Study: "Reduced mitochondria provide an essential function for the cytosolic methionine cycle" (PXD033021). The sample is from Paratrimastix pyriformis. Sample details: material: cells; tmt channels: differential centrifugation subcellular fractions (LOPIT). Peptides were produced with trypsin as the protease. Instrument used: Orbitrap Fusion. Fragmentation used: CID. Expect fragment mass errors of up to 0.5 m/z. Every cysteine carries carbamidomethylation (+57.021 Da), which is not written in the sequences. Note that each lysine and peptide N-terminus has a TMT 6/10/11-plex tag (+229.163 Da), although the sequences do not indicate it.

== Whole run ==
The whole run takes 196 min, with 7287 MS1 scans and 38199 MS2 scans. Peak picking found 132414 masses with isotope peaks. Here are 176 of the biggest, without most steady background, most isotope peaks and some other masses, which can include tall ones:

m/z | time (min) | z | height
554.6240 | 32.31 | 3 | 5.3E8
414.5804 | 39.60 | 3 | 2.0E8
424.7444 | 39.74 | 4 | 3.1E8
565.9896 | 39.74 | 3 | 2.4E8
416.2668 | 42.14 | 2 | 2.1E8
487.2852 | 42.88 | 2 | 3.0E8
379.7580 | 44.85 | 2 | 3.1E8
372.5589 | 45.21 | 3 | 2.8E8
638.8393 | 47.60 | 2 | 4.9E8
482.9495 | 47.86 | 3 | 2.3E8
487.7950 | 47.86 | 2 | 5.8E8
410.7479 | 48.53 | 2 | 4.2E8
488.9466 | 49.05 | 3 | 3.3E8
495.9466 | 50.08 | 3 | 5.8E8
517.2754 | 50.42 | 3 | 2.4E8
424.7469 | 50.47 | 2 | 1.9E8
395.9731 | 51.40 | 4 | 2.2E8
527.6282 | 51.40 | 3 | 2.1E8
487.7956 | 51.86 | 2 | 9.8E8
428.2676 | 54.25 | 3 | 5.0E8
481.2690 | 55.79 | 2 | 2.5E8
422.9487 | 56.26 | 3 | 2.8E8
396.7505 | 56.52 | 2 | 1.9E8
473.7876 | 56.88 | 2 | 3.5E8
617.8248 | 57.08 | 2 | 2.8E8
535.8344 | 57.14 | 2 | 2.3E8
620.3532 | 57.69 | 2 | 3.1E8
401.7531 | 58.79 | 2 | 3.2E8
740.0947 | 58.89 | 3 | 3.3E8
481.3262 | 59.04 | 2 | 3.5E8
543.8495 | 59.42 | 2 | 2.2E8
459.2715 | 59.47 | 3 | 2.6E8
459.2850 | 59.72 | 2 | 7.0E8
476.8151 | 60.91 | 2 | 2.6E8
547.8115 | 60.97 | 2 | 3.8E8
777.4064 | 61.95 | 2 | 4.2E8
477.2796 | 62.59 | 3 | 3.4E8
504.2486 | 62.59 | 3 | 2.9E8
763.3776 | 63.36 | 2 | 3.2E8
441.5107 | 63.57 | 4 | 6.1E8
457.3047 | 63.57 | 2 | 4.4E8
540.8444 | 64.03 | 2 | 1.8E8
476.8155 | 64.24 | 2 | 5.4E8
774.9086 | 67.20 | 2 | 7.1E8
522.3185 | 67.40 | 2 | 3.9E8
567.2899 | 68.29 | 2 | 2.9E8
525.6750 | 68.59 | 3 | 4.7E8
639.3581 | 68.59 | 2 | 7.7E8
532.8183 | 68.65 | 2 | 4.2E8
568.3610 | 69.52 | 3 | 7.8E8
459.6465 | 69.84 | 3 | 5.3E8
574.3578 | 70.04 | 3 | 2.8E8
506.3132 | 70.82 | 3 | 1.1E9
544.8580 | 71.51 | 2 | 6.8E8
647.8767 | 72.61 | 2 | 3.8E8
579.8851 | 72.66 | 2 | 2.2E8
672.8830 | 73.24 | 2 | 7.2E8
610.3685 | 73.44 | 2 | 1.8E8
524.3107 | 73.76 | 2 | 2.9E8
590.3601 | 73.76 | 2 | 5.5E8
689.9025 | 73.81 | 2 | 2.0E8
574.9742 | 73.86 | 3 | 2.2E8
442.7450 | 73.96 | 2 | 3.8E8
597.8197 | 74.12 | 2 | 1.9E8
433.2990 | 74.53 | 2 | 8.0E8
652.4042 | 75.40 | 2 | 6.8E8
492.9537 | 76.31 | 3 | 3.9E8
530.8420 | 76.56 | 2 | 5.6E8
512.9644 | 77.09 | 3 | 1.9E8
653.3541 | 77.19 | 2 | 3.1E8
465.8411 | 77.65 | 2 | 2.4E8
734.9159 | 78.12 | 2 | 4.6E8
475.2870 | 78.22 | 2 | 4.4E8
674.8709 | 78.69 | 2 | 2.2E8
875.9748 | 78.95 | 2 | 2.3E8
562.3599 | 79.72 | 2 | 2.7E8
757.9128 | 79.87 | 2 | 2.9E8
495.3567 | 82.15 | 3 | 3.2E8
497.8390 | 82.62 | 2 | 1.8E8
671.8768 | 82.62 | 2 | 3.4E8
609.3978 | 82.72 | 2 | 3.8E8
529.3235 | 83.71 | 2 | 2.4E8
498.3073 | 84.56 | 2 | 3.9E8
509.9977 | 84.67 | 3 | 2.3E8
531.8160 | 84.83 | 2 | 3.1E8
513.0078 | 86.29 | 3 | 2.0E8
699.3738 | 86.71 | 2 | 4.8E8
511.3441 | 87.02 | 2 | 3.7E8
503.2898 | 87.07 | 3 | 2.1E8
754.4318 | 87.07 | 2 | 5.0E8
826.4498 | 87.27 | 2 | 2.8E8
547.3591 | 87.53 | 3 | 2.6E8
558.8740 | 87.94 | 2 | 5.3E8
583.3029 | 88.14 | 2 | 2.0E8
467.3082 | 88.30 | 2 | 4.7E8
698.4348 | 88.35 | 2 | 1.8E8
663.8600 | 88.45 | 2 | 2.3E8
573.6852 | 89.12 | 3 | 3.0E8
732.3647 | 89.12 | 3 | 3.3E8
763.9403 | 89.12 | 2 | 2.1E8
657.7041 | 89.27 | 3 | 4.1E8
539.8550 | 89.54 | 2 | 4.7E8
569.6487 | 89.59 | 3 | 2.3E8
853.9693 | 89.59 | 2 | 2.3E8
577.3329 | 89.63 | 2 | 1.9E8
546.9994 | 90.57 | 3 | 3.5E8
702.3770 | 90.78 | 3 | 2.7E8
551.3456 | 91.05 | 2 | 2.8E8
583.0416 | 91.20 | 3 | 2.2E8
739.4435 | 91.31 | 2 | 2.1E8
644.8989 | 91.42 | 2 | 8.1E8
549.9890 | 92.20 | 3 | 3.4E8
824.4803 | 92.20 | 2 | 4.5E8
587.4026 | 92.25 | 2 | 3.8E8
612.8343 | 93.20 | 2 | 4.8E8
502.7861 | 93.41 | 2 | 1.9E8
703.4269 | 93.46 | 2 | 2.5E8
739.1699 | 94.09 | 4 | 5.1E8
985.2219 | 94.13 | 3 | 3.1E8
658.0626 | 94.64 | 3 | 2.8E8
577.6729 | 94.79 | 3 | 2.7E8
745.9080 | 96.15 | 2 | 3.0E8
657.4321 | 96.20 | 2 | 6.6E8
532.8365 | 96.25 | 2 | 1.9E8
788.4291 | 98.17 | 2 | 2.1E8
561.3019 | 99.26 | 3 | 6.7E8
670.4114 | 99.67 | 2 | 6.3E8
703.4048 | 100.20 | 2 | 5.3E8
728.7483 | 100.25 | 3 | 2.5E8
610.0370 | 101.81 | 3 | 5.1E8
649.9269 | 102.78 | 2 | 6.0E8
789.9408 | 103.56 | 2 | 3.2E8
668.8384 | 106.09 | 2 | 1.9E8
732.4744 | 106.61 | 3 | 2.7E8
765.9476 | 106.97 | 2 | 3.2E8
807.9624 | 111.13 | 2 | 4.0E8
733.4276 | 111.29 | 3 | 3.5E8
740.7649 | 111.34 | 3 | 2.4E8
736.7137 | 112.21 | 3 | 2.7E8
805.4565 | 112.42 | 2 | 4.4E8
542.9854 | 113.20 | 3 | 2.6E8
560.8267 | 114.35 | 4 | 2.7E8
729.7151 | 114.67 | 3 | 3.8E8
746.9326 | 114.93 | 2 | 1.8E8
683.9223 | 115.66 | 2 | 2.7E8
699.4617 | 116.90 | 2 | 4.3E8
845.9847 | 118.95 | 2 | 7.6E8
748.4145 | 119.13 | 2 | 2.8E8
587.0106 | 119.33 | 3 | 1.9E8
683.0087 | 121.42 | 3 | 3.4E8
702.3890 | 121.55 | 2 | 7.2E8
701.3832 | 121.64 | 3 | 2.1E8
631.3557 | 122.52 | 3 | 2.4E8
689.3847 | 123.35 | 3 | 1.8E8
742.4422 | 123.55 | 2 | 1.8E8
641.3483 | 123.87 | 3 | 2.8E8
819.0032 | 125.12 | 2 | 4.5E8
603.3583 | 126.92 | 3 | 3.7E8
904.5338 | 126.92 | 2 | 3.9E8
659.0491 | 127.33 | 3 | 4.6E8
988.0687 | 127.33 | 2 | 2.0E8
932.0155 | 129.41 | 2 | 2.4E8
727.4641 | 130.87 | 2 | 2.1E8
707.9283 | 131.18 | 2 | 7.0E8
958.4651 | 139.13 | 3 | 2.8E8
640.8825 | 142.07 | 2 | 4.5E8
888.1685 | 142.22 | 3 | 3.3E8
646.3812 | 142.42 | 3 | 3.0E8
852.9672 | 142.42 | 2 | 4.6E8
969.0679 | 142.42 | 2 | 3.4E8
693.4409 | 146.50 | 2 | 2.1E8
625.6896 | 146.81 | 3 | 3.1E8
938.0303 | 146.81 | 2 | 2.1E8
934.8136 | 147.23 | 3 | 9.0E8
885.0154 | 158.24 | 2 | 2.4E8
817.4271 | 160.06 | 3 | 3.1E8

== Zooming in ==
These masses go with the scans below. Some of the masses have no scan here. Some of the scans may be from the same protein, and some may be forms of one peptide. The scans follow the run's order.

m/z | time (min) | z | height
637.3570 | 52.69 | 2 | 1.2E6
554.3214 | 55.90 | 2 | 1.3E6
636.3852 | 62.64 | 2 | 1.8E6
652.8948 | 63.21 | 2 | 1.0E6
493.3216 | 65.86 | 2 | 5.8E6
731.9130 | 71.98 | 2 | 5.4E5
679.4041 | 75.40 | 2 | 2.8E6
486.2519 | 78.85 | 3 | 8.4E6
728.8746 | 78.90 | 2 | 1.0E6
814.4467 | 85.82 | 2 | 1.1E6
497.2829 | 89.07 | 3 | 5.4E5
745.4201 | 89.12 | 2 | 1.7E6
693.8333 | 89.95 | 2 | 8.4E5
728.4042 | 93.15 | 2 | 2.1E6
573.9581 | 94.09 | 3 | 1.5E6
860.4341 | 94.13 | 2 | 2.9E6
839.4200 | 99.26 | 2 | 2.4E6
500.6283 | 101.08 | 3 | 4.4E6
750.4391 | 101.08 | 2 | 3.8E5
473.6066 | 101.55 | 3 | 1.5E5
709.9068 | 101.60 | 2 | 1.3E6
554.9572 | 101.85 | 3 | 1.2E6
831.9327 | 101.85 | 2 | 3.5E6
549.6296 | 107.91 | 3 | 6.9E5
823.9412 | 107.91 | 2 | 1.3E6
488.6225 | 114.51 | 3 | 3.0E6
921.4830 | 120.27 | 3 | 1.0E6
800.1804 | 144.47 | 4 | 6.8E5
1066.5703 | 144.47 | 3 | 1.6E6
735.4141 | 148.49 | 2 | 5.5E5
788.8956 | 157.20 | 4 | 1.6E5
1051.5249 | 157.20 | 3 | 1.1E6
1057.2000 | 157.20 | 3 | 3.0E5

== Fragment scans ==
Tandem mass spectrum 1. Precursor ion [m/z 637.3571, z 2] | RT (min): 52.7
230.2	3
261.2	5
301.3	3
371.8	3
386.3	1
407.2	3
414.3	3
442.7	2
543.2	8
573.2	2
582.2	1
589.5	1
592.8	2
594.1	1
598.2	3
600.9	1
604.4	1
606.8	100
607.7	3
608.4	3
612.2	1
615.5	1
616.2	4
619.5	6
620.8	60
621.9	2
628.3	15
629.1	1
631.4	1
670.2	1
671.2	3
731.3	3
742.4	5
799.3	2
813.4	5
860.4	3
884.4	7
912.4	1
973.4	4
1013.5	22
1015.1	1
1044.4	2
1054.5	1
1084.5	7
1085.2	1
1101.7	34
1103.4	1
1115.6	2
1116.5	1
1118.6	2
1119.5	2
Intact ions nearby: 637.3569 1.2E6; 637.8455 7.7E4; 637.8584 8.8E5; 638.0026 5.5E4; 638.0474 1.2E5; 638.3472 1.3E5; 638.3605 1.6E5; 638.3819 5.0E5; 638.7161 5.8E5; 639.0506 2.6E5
Interpretation: no confident match

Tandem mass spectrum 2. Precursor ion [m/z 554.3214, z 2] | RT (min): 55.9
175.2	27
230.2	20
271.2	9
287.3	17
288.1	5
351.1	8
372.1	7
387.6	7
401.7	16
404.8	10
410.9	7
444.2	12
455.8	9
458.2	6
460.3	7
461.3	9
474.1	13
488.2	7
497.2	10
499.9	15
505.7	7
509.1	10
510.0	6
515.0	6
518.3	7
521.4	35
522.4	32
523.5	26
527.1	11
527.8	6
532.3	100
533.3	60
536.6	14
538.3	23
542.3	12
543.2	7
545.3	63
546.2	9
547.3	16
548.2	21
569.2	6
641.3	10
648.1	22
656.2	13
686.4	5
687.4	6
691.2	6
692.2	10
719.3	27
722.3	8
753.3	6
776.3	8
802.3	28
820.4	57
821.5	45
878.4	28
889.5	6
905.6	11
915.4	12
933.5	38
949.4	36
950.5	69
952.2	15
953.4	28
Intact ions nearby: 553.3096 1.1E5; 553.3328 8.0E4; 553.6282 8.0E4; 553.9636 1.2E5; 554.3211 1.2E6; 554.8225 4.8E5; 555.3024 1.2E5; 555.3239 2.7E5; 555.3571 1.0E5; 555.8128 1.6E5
Interpretation: GPYTATIR (0.99)
From: Right handed beta helix domain-containing protein (PAPYR_4269, A0ABQ8UK05)
Assignments: 175.2 y1 | 271.2 y2-NH3 | 287.3 b1 | 372.1 y3-NH3 | 460.3 y4 | 545.3 p-H2O 2+ | 547.3 b3 | 719.3 b5 | 802.3 b6-H2O | 820.4 b6 | 915.4 b7-H2O | 933.5 b7

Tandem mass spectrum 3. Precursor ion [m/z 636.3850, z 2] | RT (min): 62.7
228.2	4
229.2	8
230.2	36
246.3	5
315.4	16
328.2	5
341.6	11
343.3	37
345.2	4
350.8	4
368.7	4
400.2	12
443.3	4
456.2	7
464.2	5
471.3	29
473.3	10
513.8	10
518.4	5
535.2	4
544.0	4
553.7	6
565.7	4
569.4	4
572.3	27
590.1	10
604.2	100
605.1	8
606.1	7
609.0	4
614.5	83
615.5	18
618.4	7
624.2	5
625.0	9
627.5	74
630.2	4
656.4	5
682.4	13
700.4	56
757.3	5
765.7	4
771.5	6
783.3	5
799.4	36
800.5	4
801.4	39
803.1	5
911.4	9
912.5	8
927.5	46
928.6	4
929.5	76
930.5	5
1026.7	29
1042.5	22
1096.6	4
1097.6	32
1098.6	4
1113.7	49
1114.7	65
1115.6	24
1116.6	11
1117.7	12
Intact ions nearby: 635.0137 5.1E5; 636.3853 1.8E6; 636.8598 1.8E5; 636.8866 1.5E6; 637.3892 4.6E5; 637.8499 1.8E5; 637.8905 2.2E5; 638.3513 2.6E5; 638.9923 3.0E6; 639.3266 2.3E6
Interpretation: LQTQVQVAR (0.99)
From: Epidermal growth factor receptor substrate 15 (PAPYR_9630, A0ABQ8U7U6)
Assignments: 229.2 y2-NH3 | 315.4 a1 | 328.2 y3-NH3 | 343.3 b1 | 345.2 y3 | 443.3 a2 | 471.3 b2 | 473.3 y4 | 572.3 b3 or y5 | 627.5 p-H2O 2+ | 682.4 b4-H2O | 700.4 y6 | 771.5 a5 | 799.4 b5 | 800.5 b5 isotope | 801.4 y7 | 911.4 y8-H2O | 927.5 b6 | 928.6 b6 isotope | 929.5 y8 | 930.5 y8 isotope | 1026.7 b7 | 1097.6 b8 | 1098.6 b8 isotope

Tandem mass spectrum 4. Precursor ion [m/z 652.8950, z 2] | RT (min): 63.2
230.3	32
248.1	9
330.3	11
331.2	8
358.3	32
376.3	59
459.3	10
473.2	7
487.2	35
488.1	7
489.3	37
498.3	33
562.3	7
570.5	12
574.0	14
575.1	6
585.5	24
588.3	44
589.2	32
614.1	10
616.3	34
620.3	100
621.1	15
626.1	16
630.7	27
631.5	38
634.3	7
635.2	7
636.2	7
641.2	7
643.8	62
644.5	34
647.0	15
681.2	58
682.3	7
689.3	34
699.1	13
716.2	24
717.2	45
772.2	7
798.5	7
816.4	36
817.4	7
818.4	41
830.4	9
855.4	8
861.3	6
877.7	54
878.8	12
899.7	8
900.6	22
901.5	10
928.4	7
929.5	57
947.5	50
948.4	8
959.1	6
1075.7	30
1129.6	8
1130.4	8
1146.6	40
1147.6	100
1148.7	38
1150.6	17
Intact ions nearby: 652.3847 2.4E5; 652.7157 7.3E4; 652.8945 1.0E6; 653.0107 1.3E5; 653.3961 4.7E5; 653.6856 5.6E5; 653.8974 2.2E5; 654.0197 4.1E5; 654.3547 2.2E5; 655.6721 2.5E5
Interpretation: QEETVLK (0.99)
From: Epidermal growth factor receptor substrate 15 (PAPYR_9630, A0ABQ8U7U6)
Assignments: 330.3 a1 | 358.3 b1 | 376.3 y1 | 459.3 a2 | 487.2 b2 | 488.1 b2 isotope | 489.3 y2 | 588.3 a3 | 616.3 b3 | 643.8 p-H2O 2+ | 689.3 y4 | 717.2 b4 | 816.4 b5 | 817.4 b5 isotope | 818.4 y5 | 929.5 b6 | 947.5 y6 | 948.4 y6 isotope

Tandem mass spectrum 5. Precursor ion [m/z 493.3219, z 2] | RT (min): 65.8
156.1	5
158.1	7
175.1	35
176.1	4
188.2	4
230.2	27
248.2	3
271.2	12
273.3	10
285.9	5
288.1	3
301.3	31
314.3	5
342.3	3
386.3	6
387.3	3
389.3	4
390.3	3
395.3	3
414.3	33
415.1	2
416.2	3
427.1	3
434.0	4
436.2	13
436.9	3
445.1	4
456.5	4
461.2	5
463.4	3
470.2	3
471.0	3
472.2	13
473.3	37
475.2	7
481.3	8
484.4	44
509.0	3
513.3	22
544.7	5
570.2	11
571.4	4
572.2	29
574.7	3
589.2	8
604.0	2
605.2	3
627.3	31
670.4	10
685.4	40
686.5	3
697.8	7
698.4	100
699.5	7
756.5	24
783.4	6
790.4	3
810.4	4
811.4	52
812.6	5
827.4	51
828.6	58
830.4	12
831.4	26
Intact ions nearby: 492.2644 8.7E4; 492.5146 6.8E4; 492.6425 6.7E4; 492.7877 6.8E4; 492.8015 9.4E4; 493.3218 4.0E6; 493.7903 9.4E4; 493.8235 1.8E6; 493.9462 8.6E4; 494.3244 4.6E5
Interpretation: ALVGGAIR (0.99)
From: Right handed beta helix domain-containing protein (PAPYR_4269, A0ABQ8UK05)
Assignments: 158.1 y1-NH3 | 175.1 y1 | 273.3 a1 | 288.1 y2 | 301.3 b1 | 342.3 y3-NH3 | 386.3 a2 | 414.3 b2 | 415.1 b2 isotope | 416.2 y4 | 473.3 y5 | 484.4 p-H2O 2+ | 513.3 b3 | 570.2 b4 | 572.2 y6 | 627.3 b5 | 670.4 a6 | 685.4 y7 | 686.5 y7 isotope | 698.4 b6 | 699.5 b6 isotope | 811.4 b7 | 812.6 b7 isotope

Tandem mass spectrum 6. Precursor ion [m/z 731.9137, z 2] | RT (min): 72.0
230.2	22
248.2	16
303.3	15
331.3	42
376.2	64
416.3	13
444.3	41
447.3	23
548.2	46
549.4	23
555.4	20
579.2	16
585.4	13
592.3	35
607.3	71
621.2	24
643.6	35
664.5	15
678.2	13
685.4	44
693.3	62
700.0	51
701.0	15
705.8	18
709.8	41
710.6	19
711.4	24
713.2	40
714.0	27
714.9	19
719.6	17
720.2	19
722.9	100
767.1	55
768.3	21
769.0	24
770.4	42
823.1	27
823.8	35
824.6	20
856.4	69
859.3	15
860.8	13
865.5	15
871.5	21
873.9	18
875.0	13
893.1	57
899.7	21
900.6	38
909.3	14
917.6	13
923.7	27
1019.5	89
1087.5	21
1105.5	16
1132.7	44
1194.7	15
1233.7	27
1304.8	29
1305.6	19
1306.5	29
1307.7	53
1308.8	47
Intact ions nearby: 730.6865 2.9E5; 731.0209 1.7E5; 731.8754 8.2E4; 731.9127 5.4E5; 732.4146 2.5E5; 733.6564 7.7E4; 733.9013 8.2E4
Interpretation: TIYYTSEK (0.99)
From: Glycogen synthase kinase-3 beta (PAPYR_8683, A0ABQ8UA18)
Assignments: 303.3 a1 | 331.3 b1 | 376.2 y1 | 416.3 a2 | 444.3 b2 | 579.2 a3 | 592.3 y3 | 607.3 b3 | 693.3 y4 | 722.9 p-H2O 2+ | 770.4 b4 | 856.4 y5 | 871.5 b5 | 1019.5 y6 | 1087.5 b7 | 1132.7 y7

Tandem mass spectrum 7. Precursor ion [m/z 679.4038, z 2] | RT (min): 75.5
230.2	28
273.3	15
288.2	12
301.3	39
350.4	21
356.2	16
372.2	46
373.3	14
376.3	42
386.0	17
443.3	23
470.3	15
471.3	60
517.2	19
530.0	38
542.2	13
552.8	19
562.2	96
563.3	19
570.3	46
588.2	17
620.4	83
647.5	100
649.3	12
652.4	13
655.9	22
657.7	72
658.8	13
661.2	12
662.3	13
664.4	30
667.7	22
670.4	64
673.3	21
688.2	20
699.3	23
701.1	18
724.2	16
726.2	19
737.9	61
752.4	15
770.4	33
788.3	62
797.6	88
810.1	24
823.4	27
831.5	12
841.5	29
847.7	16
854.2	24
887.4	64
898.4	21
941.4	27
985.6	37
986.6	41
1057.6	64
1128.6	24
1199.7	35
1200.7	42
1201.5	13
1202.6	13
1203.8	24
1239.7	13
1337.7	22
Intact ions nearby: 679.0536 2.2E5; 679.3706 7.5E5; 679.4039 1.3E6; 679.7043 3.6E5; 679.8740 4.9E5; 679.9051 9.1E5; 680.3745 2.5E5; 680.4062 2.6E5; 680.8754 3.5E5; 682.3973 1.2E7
Interpretation: AAVVSLAGSPTR (0.99)
From: Right handed beta helix domain-containing protein (PAPYR_4269, A0ABQ8UK05)
Assignments: 273.3 a1 | 301.3 b1 | 356.2 y3-NH3 | 372.2 b2 | 443.3 a3 | 471.3 b3 | 517.2 y5 | 570.3 b4 | 588.2 y6 | 670.4 p-H2O 2+ | 752.4 b6-H2O | 770.4 b6 | 788.3 y8 | 841.5 b7 | 887.4 y9 | 898.4 b8 | 985.6 b9 | 986.6 y10 | 1057.6 y11

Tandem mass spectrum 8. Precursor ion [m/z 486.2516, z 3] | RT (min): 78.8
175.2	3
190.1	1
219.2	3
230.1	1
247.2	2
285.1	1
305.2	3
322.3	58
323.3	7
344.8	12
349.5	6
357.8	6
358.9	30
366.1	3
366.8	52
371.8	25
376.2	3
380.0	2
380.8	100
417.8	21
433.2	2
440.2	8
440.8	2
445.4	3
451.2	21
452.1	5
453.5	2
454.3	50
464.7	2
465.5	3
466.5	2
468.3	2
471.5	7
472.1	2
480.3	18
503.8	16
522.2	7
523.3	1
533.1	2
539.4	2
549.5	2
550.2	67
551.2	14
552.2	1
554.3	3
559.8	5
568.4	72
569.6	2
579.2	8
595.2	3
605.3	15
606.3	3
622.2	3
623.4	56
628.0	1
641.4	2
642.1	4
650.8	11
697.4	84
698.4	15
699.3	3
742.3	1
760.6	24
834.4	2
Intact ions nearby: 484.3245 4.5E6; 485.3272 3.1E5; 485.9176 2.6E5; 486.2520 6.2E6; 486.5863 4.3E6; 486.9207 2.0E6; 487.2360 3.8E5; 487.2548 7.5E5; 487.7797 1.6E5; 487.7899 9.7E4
Interpretation: EYTHFVEFR (0.99)
From: AP complex subunit sigma (PAPYR_7823, A0ABQ8UED3)
Assignments: 175.2 y1 | 305.2 y2-NH3 | 322.3 y2 | 366.8 y8 3+ | 371.8 b4-H2O 2+ | 380.8 b4 2+ | 417.8 y6 2+ | 433.2 y3-H2O | 451.2 y3 | 452.1 y3 isotope | 454.3 b5 2+ | 480.3 p-H2O 3+ | 503.8 b6 2+ | 522.2 b2 | 523.3 b2 isotope | 550.2 y4 or y8 2+ | 568.4 b7 2+ | 605.3 b3-H2O | 606.3 b3-H2O isotope | 623.4 b3 | 642.1 b8 2+ | 697.4 y5 | 698.4 y5 isotope | 760.6 b4 | 834.4 y6

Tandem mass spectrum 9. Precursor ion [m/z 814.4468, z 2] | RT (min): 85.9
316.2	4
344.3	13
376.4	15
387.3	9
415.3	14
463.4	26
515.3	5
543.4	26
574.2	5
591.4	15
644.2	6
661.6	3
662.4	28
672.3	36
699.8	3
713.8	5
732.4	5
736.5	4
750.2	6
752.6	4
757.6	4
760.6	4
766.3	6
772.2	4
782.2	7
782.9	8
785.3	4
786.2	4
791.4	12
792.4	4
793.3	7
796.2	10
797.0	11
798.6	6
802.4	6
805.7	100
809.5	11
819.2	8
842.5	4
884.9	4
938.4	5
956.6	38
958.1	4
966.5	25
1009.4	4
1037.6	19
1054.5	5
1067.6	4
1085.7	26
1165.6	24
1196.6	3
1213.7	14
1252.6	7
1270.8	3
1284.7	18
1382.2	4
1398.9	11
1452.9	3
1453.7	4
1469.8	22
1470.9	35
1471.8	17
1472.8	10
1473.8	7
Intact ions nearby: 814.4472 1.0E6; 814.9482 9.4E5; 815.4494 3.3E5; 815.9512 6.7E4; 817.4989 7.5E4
Interpretation: NAQEFFAQSK (0.99)
From: Epidermal growth factor receptor substrate 15 (PAPYR_9630, A0ABQ8U7U6)
Assignments: 316.2 a1 | 344.3 b1 | 376.4 y1 | 387.3 a2 | 415.3 b2 | 463.4 y2 | 515.3 a3 | 543.4 b3 | 591.4 y3 | 662.4 y4 | 672.3 b4 | 791.4 a5 or y5-H2O | 802.4 b5-NH3 | 805.7 p-H2O 2+ | 809.5 y5 | 956.6 y6 | 966.5 b6 | 1037.6 b7 | 1067.6 y7-H2O | 1085.7 y7 | 1165.6 b8 | 1196.6 y8-NH3 | 1213.7 y8 | 1252.6 b9 | 1284.7 y9

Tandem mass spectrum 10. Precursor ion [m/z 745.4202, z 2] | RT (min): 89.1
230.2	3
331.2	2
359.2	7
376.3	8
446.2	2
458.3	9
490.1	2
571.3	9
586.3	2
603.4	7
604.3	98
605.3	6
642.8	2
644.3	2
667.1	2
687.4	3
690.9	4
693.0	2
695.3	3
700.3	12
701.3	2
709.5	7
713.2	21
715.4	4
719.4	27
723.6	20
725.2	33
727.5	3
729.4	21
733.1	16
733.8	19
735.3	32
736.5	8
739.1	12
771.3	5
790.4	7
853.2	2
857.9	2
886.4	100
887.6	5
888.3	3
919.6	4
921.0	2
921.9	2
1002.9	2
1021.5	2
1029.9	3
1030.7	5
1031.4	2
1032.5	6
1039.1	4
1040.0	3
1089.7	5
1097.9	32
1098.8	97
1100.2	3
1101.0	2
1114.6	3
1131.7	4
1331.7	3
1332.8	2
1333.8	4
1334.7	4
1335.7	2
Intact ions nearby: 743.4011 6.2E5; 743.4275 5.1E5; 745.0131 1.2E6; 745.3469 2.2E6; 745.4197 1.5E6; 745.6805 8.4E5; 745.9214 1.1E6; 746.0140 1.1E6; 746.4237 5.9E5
Interpretation: EVLEADPMK (0.99)
From: Eukaryotic translation initiation factor 5 (PAPYR_3947, A0ABQ8UN48)
Assignments: 331.2 a1 | 376.3 y1 | 458.3 b2 | 571.3 b3 | 586.3 y3-H2O | 604.3 y3 | 605.3 y3 isotope | 700.3 b4 | 719.4 y4 | 771.3 b5 | 790.4 y5 | 886.4 b6 | 887.6 b6 isotope | 919.6 y6 | 1032.5 y7 | 1131.7 y8

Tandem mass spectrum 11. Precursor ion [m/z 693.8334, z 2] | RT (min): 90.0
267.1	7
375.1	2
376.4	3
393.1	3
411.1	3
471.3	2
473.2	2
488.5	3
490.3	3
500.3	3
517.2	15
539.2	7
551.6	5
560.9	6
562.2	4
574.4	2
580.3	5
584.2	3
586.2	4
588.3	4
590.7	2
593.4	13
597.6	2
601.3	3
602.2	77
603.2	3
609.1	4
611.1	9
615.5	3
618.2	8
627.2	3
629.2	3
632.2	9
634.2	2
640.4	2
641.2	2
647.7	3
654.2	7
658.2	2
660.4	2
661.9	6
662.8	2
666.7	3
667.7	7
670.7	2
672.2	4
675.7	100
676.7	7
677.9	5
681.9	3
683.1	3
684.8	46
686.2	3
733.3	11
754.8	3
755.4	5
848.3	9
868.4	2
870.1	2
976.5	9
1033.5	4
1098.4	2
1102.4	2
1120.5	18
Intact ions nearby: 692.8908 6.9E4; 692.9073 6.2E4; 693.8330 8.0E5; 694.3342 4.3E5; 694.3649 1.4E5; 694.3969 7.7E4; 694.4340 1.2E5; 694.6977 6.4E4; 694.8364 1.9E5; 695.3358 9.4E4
Interpretation: SSDLTDQGSTF (0.99)
From: Right handed beta helix domain-containing protein (PAPYR_4269, A0ABQ8UK05)
Assignments: 267.1 y2 | 393.1 y4-H2O | 411.1 y4 | 539.2 y5 | 632.2 b4 | 654.2 y6 | 684.8 p-H2O 2+ | 733.3 b5 | 755.4 y7 | 848.3 b6 | 868.4 y8 | 976.5 b7 | 1033.5 b8 | 1120.5 b9

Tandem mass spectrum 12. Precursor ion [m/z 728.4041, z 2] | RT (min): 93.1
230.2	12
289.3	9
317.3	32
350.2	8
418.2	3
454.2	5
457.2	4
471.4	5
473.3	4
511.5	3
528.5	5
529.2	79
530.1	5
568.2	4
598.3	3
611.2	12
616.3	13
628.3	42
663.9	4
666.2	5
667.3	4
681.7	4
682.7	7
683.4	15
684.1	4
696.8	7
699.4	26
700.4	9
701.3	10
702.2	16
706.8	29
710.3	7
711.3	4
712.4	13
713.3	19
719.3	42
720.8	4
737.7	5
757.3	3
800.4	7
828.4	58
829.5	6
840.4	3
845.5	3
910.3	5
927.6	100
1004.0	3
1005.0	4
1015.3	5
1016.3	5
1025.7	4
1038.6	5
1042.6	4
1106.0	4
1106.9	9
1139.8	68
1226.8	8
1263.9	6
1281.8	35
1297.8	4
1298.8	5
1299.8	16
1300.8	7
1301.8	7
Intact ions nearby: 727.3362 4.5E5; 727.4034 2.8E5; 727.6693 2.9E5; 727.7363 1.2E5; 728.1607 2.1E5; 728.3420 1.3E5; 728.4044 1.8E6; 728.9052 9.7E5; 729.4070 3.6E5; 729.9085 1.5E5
Interpretation: SPDSLVPLGADR (0.99)
From: Eukaryotic translation initiation factor 5 (PAPYR_3947, A0ABQ8UN48)
Assignments: 289.3 a1 | 317.3 b1 | 418.2 y4 | 529.2 b3 | 530.1 b3 isotope | 598.3 b4-H2O | 611.2 y6-NH3 | 616.3 b4 | 628.3 y6 | 701.3 a5 | 712.4 b5-NH3 | 719.3 p-H2O 2+ | 828.4 b6 | 829.5 b6 isotope | 840.4 y8 | 927.6 y9 | 1025.7 y10-NH3 | 1038.6 b8 | 1042.6 y10 | 1139.8 y11 | 1281.8 b11

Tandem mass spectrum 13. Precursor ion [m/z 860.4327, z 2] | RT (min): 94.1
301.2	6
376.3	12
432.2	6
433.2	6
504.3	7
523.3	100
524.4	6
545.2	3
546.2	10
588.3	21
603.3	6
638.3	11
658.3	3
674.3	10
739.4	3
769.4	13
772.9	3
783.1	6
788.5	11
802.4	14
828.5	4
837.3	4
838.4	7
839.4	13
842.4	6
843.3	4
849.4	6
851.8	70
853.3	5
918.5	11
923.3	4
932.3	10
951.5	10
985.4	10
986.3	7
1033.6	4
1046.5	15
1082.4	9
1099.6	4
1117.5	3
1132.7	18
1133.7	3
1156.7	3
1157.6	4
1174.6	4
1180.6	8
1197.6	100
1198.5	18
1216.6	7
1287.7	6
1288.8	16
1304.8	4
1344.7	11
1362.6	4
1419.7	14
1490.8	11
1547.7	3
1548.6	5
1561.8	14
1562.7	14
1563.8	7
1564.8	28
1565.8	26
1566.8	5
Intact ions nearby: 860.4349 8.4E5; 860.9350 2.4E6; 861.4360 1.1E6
Interpretation: AMNQNYMDFK (0.99)
From: Glycogen synthase kinase-3 beta (PAPYR_8683, A0ABQ8UA18)
Assignments: 301.2 b1 | 376.3 y1 | 432.2 b2 | 523.3 y2 | 524.4 y2 isotope | 546.2 b3 | 588.3 y7 2+ | 638.3 y3 | 674.3 b4 | 769.4 y4 | 788.5 b5 | 851.8 p-H2O 2+ | 932.3 y5 | 951.5 b6 | 1046.5 y6 | 1082.4 b7 | 1156.7 y7-H2O | 1157.6 y7-NH3 | 1174.6 y7 | 1180.6 b8-NH3 | 1197.6 b8 | 1198.5 b8 isotope | 1288.8 y8 | 1344.7 b9 | 1419.7 y9

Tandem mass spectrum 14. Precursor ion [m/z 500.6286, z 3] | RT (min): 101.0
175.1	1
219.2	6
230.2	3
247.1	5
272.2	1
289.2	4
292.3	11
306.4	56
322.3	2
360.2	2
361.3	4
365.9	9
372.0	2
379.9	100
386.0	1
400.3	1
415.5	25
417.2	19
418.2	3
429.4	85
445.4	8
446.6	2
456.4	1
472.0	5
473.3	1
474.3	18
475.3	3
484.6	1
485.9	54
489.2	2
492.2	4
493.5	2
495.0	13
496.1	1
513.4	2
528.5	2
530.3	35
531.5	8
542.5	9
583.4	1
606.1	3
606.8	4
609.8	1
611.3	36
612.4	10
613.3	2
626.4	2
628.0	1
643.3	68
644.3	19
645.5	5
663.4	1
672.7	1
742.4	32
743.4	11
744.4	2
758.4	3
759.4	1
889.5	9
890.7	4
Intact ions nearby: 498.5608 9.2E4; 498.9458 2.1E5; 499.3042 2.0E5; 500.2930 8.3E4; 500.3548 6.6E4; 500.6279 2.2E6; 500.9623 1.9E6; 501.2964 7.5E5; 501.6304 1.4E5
Interpretation: MIHFVLLQNR (0.99)
From: AP complex subunit sigma (PAPYR_7823, A0ABQ8UED3)
Assignments: 289.2 y2 | 306.4 b3 2+ | 361.3 b1 | 379.9 b4 2+ | 417.2 y3 | 418.2 y3 isotope | 429.4 b5 2+ | 445.4 y7 2+ | 474.3 b2 | 475.3 b2 isotope | 485.9 b6 2+ | 530.3 y4 | 531.5 y4 isotope | 542.5 b7 2+ | 606.8 b8 2+ | 611.3 b3 | 612.4 b3 isotope | 626.4 y5-NH3 | 643.3 y5 | 644.3 y5 isotope | 742.4 y6 | 743.4 y6 isotope | 758.4 b4 | 759.4 b4 isotope | 889.5 y7 | 890.7 y7 isotope

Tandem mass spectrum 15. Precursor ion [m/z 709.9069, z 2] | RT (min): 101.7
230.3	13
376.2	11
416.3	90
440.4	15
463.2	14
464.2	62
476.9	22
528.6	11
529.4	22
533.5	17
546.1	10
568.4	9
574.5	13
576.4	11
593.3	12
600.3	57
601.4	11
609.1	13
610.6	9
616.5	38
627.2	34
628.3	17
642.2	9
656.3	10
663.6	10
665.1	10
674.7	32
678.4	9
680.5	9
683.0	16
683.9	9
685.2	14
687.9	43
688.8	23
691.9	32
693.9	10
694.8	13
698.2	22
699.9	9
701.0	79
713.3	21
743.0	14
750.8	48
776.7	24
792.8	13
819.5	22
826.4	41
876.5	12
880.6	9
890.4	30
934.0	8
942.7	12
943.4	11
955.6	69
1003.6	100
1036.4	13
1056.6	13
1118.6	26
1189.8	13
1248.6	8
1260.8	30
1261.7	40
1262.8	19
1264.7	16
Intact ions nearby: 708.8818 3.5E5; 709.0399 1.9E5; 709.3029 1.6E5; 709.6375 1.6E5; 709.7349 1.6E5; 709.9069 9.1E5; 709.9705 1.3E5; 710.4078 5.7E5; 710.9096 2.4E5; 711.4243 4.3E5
Interpretation: ADLALLETSTR (0.99)
From: Epidermal growth factor receptor substrate 15 (PAPYR_9630, A0ABQ8U7U6)
Assignments: 416.3 b2 | 464.2 y4 | 529.4 b3 | 593.3 y5 | 600.3 b4 | 601.4 b4 isotope | 701.0 p-H2O 2+ | 713.3 b5 | 819.5 y7 | 826.4 b6 | 890.4 y8 | 955.6 b7 | 1003.6 y9 | 1056.6 b8 | 1118.6 y10

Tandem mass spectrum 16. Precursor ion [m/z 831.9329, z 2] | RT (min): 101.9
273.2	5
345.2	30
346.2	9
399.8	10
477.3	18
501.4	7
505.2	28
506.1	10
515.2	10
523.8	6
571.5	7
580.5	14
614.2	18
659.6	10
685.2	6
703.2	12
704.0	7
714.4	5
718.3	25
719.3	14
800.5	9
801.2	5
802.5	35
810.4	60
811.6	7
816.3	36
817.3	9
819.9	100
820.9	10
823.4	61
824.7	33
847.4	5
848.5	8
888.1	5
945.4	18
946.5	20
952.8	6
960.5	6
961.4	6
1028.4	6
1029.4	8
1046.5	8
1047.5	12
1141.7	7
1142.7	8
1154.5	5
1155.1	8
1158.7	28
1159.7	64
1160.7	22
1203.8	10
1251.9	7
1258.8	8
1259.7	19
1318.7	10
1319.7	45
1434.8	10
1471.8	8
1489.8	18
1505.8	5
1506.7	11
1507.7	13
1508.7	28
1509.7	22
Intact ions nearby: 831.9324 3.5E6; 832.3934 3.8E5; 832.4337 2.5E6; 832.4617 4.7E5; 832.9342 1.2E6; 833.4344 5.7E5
Interpretation: DCPTLETLVTER (0.99)
From: Uncharacterized protein (PAPYR_6597, A0ABQ8UKG7)
Assignments: 345.2 b1 | 477.3 a2 | 505.2 b2 | 506.1 b2 isotope | 685.2 b4-H2O | 703.2 b4 | 704.0 b4 isotope | 718.3 y6 | 719.3 y6 isotope | 816.3 b5 | 817.3 b5 isotope | 823.4 p-H2O 2+ | 847.4 y7 | 945.4 b6 | 960.5 y8 | 1028.4 b7-H2O | 1029.4 b7-NH3 | 1046.5 b7 | 1158.7 y10 | 1159.7 b8 | 1160.7 b8 isotope | 1258.8 b9 | 1318.7 y11

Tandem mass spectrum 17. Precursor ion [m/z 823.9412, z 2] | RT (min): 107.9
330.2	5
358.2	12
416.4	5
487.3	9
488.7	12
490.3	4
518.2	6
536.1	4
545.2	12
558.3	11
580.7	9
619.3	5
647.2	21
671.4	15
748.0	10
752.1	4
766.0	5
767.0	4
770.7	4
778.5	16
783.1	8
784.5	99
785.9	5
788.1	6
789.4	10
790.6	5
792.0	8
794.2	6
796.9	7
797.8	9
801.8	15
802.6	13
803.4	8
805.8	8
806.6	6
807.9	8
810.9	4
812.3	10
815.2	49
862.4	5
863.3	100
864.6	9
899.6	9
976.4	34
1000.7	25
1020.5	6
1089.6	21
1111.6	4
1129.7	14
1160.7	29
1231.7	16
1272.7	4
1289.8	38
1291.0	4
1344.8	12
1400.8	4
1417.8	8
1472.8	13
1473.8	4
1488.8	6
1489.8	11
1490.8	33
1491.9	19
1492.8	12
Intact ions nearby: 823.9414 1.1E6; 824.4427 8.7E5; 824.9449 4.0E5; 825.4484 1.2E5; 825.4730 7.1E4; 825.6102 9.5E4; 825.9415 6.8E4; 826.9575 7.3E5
Interpretation: QCETDILAALQR (0.99)
From: Eukaryotic translation initiation factor 5 (PAPYR_3947, A0ABQ8UN48)
Assignments: 330.2 a1 | 358.2 b1 | 416.4 y3 | 487.3 y4 | 490.3 a2 | 518.2 b2 | 558.3 y5 | 619.3 a3 | 647.2 b3 | 671.4 y6 | 784.5 y7 | 815.2 p-H2O 2+ | 863.3 b5 | 899.6 y8 | 976.4 b6 | 1000.7 y9 | 1089.6 b7 | 1111.6 y10-H2O | 1129.7 y10 | 1160.7 b8 | 1231.7 b9 | 1272.7 y11-NH3 | 1289.8 y11 | 1344.8 b10 | 1472.8 b11 | 1473.8 b11 isotope

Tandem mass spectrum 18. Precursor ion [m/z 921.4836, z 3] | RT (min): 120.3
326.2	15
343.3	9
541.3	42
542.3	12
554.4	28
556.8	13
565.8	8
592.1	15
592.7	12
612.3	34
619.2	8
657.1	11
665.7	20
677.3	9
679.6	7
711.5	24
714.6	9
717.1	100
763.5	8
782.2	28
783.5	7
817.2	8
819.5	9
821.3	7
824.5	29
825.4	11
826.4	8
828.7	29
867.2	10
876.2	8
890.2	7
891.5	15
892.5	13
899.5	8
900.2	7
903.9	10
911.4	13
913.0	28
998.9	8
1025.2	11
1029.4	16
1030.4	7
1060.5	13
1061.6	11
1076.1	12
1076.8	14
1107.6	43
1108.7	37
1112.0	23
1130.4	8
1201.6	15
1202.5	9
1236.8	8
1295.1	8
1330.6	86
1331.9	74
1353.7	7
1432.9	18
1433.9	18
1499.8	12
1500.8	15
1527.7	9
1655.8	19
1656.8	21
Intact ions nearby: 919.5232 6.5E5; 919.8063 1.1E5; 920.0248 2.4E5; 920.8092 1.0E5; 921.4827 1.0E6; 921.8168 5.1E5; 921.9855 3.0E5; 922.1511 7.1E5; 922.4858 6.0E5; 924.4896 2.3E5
Interpretation: EPEEDAETAEPVEPSVIVAPVAVR (0.99)
From: Eukaryotic translation initiation factor 5 (PAPYR_3947, A0ABQ8UN48)
Assignments: 541.3 y5 | 542.3 y5 isotope | 554.4 y11 2+ | 565.8 b8 2+ | 612.3 y6 | 619.2 y12 2+ | 711.5 y7 | 717.1 y14 2+ | 817.2 y16 2+ | 819.5 b13-H2O 2+ | 824.5 y8 | 825.4 y8 isotope | 828.7 b13 2+ | 900.2 b6 | 1025.2 y20 2+ | 1029.4 b7 | 1030.4 b7 isotope | 1076.1 b18 2+ | 1107.6 y11 | 1108.7 y11 isotope | 1112.0 b19 2+ | 1130.4 b8 | 1201.6 b9 | 1236.8 y12 | 1295.1 b23 2+ | 1330.6 b10 | 1432.9 y14 | 1433.9 y14 isotope | 1655.8 b13 | 1656.8 b13 isotope

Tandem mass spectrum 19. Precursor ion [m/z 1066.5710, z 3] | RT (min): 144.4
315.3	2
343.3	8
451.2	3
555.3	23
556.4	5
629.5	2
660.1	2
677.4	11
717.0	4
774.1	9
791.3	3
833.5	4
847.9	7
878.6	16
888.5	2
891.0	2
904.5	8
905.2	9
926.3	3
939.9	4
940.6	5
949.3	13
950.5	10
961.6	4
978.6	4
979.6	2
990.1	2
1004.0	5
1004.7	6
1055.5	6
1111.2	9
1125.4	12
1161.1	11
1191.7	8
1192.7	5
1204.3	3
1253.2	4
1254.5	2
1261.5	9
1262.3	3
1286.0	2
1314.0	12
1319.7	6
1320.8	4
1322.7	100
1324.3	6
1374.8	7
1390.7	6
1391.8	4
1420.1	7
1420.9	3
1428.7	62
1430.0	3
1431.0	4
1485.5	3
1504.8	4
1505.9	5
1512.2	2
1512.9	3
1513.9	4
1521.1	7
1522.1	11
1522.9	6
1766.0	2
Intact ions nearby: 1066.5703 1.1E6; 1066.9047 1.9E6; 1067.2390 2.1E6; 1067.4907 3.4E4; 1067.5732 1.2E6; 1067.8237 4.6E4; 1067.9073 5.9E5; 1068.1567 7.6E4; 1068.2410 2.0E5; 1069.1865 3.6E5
Interpretation: LPDGRPLPPLFNFNAQELASNPELYR (0.99)
From: Glycogen synthase kinase-3 beta (PAPYR_8683, A0ABQ8UA18)
Assignments: 315.3 a1 | 343.3 b1 | 555.3 b3 | 556.4 b3 isotope | 677.4 y5 | 717.0 b11 2+ | 774.1 b12 2+ | 791.3 y6 | 878.6 y7 | 904.5 b14 2+ | 949.3 y8 | 950.5 y8 isotope | 961.6 b7-NH3 | 978.6 b7 | 979.6 b7 isotope | 1125.4 b18 2+ | 1161.1 b19 2+ | 1191.7 y10 | 1192.7 y10 isotope | 1204.3 b20 2+ | 1261.5 b21 2+ | 1314.0 y23-NH3 2+ | 1319.7 y11 | 1320.8 y11 isotope | 1390.7 y12 | 1391.8 y12 isotope | 1431.0 b24 2+ | 1504.8 y13 | 1766.0 y15

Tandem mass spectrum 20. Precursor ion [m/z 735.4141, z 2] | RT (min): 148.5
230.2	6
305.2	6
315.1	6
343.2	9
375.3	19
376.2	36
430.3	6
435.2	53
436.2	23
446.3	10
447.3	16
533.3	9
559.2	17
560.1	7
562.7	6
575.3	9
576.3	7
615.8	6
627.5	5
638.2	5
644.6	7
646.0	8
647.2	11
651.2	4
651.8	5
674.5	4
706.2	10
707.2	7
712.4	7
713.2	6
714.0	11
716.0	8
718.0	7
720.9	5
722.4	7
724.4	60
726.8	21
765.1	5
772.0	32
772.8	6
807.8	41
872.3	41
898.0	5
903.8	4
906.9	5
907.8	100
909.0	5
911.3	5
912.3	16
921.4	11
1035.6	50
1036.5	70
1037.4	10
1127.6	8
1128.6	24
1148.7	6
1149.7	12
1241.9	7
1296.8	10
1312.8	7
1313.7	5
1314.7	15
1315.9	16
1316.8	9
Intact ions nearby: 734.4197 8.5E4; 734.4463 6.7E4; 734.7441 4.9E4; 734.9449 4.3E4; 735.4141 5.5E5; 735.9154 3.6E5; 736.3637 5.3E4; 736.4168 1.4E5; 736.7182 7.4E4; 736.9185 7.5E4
Interpretation: LSEFTLDLFR (0.99)
From: Eukaryotic translation initiation factor 5 (PAPYR_3947, A0ABQ8UN48)
Assignments: 305.2 y2-NH3 | 315.1 a1 | 343.2 b1 | 430.3 b2 | 435.2 y3 | 447.3 y7-H2O 2+ | 533.3 y4-NH3 | 559.2 b3 | 560.1 b3 isotope | 706.2 b4 | 911.3 y7 | 1035.6 b7 | 1127.6 y9 | 1148.7 b8

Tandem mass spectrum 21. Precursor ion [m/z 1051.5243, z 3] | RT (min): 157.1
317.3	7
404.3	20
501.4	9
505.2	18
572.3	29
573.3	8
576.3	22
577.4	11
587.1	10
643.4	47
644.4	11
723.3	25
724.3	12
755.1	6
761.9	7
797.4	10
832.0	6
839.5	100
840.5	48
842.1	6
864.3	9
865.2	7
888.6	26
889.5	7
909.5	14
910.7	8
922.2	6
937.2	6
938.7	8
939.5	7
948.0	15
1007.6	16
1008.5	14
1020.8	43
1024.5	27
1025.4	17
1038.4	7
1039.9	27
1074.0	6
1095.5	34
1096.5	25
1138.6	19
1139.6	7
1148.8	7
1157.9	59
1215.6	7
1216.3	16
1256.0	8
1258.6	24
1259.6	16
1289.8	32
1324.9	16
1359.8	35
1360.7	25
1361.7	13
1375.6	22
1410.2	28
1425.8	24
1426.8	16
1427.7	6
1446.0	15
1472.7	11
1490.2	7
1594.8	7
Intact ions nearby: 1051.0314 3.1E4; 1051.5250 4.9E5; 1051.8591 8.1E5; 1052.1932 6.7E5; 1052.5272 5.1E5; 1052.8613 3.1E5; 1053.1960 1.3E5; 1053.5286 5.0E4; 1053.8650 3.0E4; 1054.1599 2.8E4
Interpretation: SLAAAPVPAMGDDPASLTYADWFATSAAR (0.99)
From: Eukaryotic translation initiation factor 5 (PAPYR_3947, A0ABQ8UN48)
Assignments: 404.3 y4 | 501.4 b3 | 505.2 y5 | 572.3 b4 | 573.3 b4 isotope | 576.3 y6 | 577.4 y6 isotope | 643.4 b5 | 644.4 b5 isotope | 723.3 y7 | 724.3 y7 isotope | 761.9 b14 2+ | 797.4 b15 2+ | 832.0 b16-H2O 2+ | 839.5 b7 | 840.5 b7 isotope | 864.3 y16 2+ | 888.6 b17-H2O 2+ | 909.5 y8 | 910.7 y8 isotope | 922.2 y17 2+ | 948.0 b18 2+ | 1007.6 b9 | 1020.8 b19-H2O 2+ | 1024.5 y9 | 1025.4 y9 isotope | 1095.5 y10 | 1096.5 y10 isotope | 1138.6 b10 | 1139.6 b10 isotope | 1157.9 y22 2+ | 1215.6 b22 2+ | 1256.0 y24 2+ | 1258.6 y11 | 1259.6 y11 isotope | 1324.9 b24 2+ | 1359.8 y12 | 1360.7 y12 isotope | 1375.6 b25 2+ | 1425.8 b13 | 1426.8 b13 isotope | 1472.7 y13 | 1490.2 b28 2+

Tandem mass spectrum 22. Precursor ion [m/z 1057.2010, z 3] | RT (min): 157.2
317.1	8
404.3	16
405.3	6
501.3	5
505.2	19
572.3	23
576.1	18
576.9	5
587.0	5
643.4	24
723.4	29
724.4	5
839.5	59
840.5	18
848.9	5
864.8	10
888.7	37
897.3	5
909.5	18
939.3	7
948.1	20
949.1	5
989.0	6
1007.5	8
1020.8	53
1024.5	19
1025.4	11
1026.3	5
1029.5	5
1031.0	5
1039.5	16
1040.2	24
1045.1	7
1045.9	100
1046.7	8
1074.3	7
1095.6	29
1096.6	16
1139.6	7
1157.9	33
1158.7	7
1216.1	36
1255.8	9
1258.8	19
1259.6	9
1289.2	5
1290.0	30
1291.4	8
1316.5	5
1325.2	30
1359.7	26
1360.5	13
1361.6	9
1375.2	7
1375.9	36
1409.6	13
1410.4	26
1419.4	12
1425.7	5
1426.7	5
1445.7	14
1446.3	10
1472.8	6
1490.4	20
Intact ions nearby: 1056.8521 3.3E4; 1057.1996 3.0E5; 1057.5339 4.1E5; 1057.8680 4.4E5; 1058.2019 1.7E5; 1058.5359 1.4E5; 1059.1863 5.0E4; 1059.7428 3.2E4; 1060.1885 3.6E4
Interpretation: SLAAAPVPAM[Oxidation]GDDPASLTYADWFATSAAR isolated at M+1 (0.90)
From: Eukaryotic translation initiation factor 5 (PAPYR_3947, A0ABQ8UN48)
Assignments: 317.1 y3 | 404.3 y4 | 405.3 y4 isotope | 501.3 b3 | 505.2 y5 | 572.3 b4 | 643.4 b5 | 723.4 y7 | 724.4 y7 isotope | 839.5 b7 | 840.5 b7 isotope | 848.9 b16 2+ | 864.8 y16 2+ | 909.5 y8 | 1007.5 y9-NH3 | 1024.5 y9 | 1025.4 y9 isotope | 1095.6 y10 | 1096.6 y10 isotope | 1258.8 y11 | 1259.6 y11 isotope | 1359.7 y12 | 1360.5 y12 isotope | 1472.8 y13

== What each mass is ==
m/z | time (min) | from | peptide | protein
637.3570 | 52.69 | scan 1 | no label | -
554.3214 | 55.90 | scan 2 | GPYTATIR | Right handed beta helix domain-containing protein (A0ABQ8UK05)
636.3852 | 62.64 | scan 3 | LQTQVQVAR | Epidermal growth factor receptor substrate 15 (A0ABQ8U7U6)
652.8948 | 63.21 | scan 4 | QEETVLK | Epidermal growth factor receptor substrate 15 (A0ABQ8U7U6)
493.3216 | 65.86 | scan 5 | ALVGGAIR | Right handed beta helix domain-containing protein (A0ABQ8UK05)
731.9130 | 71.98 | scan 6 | TIYYTSEK | Glycogen synthase kinase-3 beta (A0ABQ8UA18)
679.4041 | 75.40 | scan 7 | AAVVSLAGSPTR | Right handed beta helix domain-containing protein (A0ABQ8UK05)
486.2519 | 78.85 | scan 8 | EYTHFVEFR | AP complex subunit sigma (A0ABQ8UED3)
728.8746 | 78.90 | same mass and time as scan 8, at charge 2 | EYTHFVEFR | AP complex subunit sigma (A0ABQ8UED3)
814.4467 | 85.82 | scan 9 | NAQEFFAQSK | Epidermal growth factor receptor substrate 15 (A0ABQ8U7U6)
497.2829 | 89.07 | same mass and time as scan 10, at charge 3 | EVLEADPMK | Eukaryotic translation initiation factor 5 (A0ABQ8UN48)
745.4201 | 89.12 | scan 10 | EVLEADPMK | Eukaryotic translation initiation factor 5 (A0ABQ8UN48)
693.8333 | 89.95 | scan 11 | SSDLTDQGSTF | Right handed beta helix domain-containing protein (A0ABQ8UK05)
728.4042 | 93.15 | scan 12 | SPDSLVPLGADR | Eukaryotic translation initiation factor 5 (A0ABQ8UN48)
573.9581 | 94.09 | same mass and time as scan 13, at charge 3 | AMNQNYMDFK | Glycogen synthase kinase-3 beta (A0ABQ8UA18)
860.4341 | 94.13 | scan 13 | AMNQNYMDFK | Glycogen synthase kinase-3 beta (A0ABQ8UA18)
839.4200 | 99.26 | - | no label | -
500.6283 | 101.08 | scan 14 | MIHFVLLQNR | AP complex subunit sigma (A0ABQ8UED3)
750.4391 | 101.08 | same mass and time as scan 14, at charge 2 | MIHFVLLQNR | AP complex subunit sigma (A0ABQ8UED3)
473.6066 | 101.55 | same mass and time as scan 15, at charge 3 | ADLALLETSTR | Epidermal growth factor receptor substrate 15 (A0ABQ8U7U6)
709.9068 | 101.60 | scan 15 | ADLALLETSTR | Epidermal growth factor receptor substrate 15 (A0ABQ8U7U6)
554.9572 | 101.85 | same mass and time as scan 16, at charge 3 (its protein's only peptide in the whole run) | DCPTLETLVTER | Uncharacterized protein (A0ABQ8UKG7) (rests on one peptide)
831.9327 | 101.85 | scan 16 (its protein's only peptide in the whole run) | DCPTLETLVTER | Uncharacterized protein (A0ABQ8UKG7) (rests on one peptide)
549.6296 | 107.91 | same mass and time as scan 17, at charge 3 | QCETDILAALQR | Eukaryotic translation initiation factor 5 (A0ABQ8UN48)
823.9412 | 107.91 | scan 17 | QCETDILAALQR | Eukaryotic translation initiation factor 5 (A0ABQ8UN48)
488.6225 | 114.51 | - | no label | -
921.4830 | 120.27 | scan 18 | EPEEDAETAEPVEPSVIVAPVAVR | Eukaryotic translation initiation factor 5 (A0ABQ8UN48)
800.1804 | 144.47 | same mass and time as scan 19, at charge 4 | LPDGRPLPPLFNFNAQELASNPELYR | Glycogen synthase kinase-3 beta (A0ABQ8UA18)
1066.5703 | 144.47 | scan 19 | LPDGRPLPPLFNFNAQELASNPELYR | Glycogen synthase kinase-3 beta (A0ABQ8UA18)
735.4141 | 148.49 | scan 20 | LSEFTLDLFR | Eukaryotic translation initiation factor 5 (A0ABQ8UN48)
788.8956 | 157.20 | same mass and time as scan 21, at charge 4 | SLAAAPVPAMGDDPASLTYADWFATSAAR | Eukaryotic translation initiation factor 5 (A0ABQ8UN48)
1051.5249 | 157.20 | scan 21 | SLAAAPVPAMGDDPASLTYADWFATSAAR | Eukaryotic translation initiation factor 5 (A0ABQ8UN48)
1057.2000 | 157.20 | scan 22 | SLAAAPVPAM[Oxidation]GDDPASLTYADWFATSAAR isolated at M+1 | Eukaryotic translation initiation factor 5 (A0ABQ8UN48)

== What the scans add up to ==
- Scans 2, 5, 7 and 11: 4 peptides of Right handed beta helix domain-containing protein (PAPYR_4269, A0ABQ8UK05). These scans cover residues 207-218, 499-509, 514-521 and 649-656 of its 722 residues.
- Scans 3, 4, 9 and 15: 4 peptides of Epidermal growth factor receptor substrate 15 (PAPYR_9630, A0ABQ8U7U6). These scans cover residues 143-152, 725-731, 776-784 and 813-823 of its 1237 residues.
- Scans 6, 13 and 19: 3 peptides of Glycogen synthase kinase-3 beta (PAPYR_8683, A0ABQ8UA18). These scans cover residues 53-60, 299-308 and 366-391 of its 2411 residues.
- Scans 8 and 14: 2 peptides of AP complex subunit sigma (PAPYR_7823, A0ABQ8UED3). These scans cover residues 1-10 and 45-53 of its 142 residues.
- Scans 10, 12, 17, 18, 20, 21 and 22: 6 peptides of Eukaryotic translation initiation factor 5 (PAPYR_3947, A0ABQ8UN48). These scans cover residues 356-365, 554-577, 832-860, 902-913, 1033-1041 and 1393-1404 of its 1515 residues.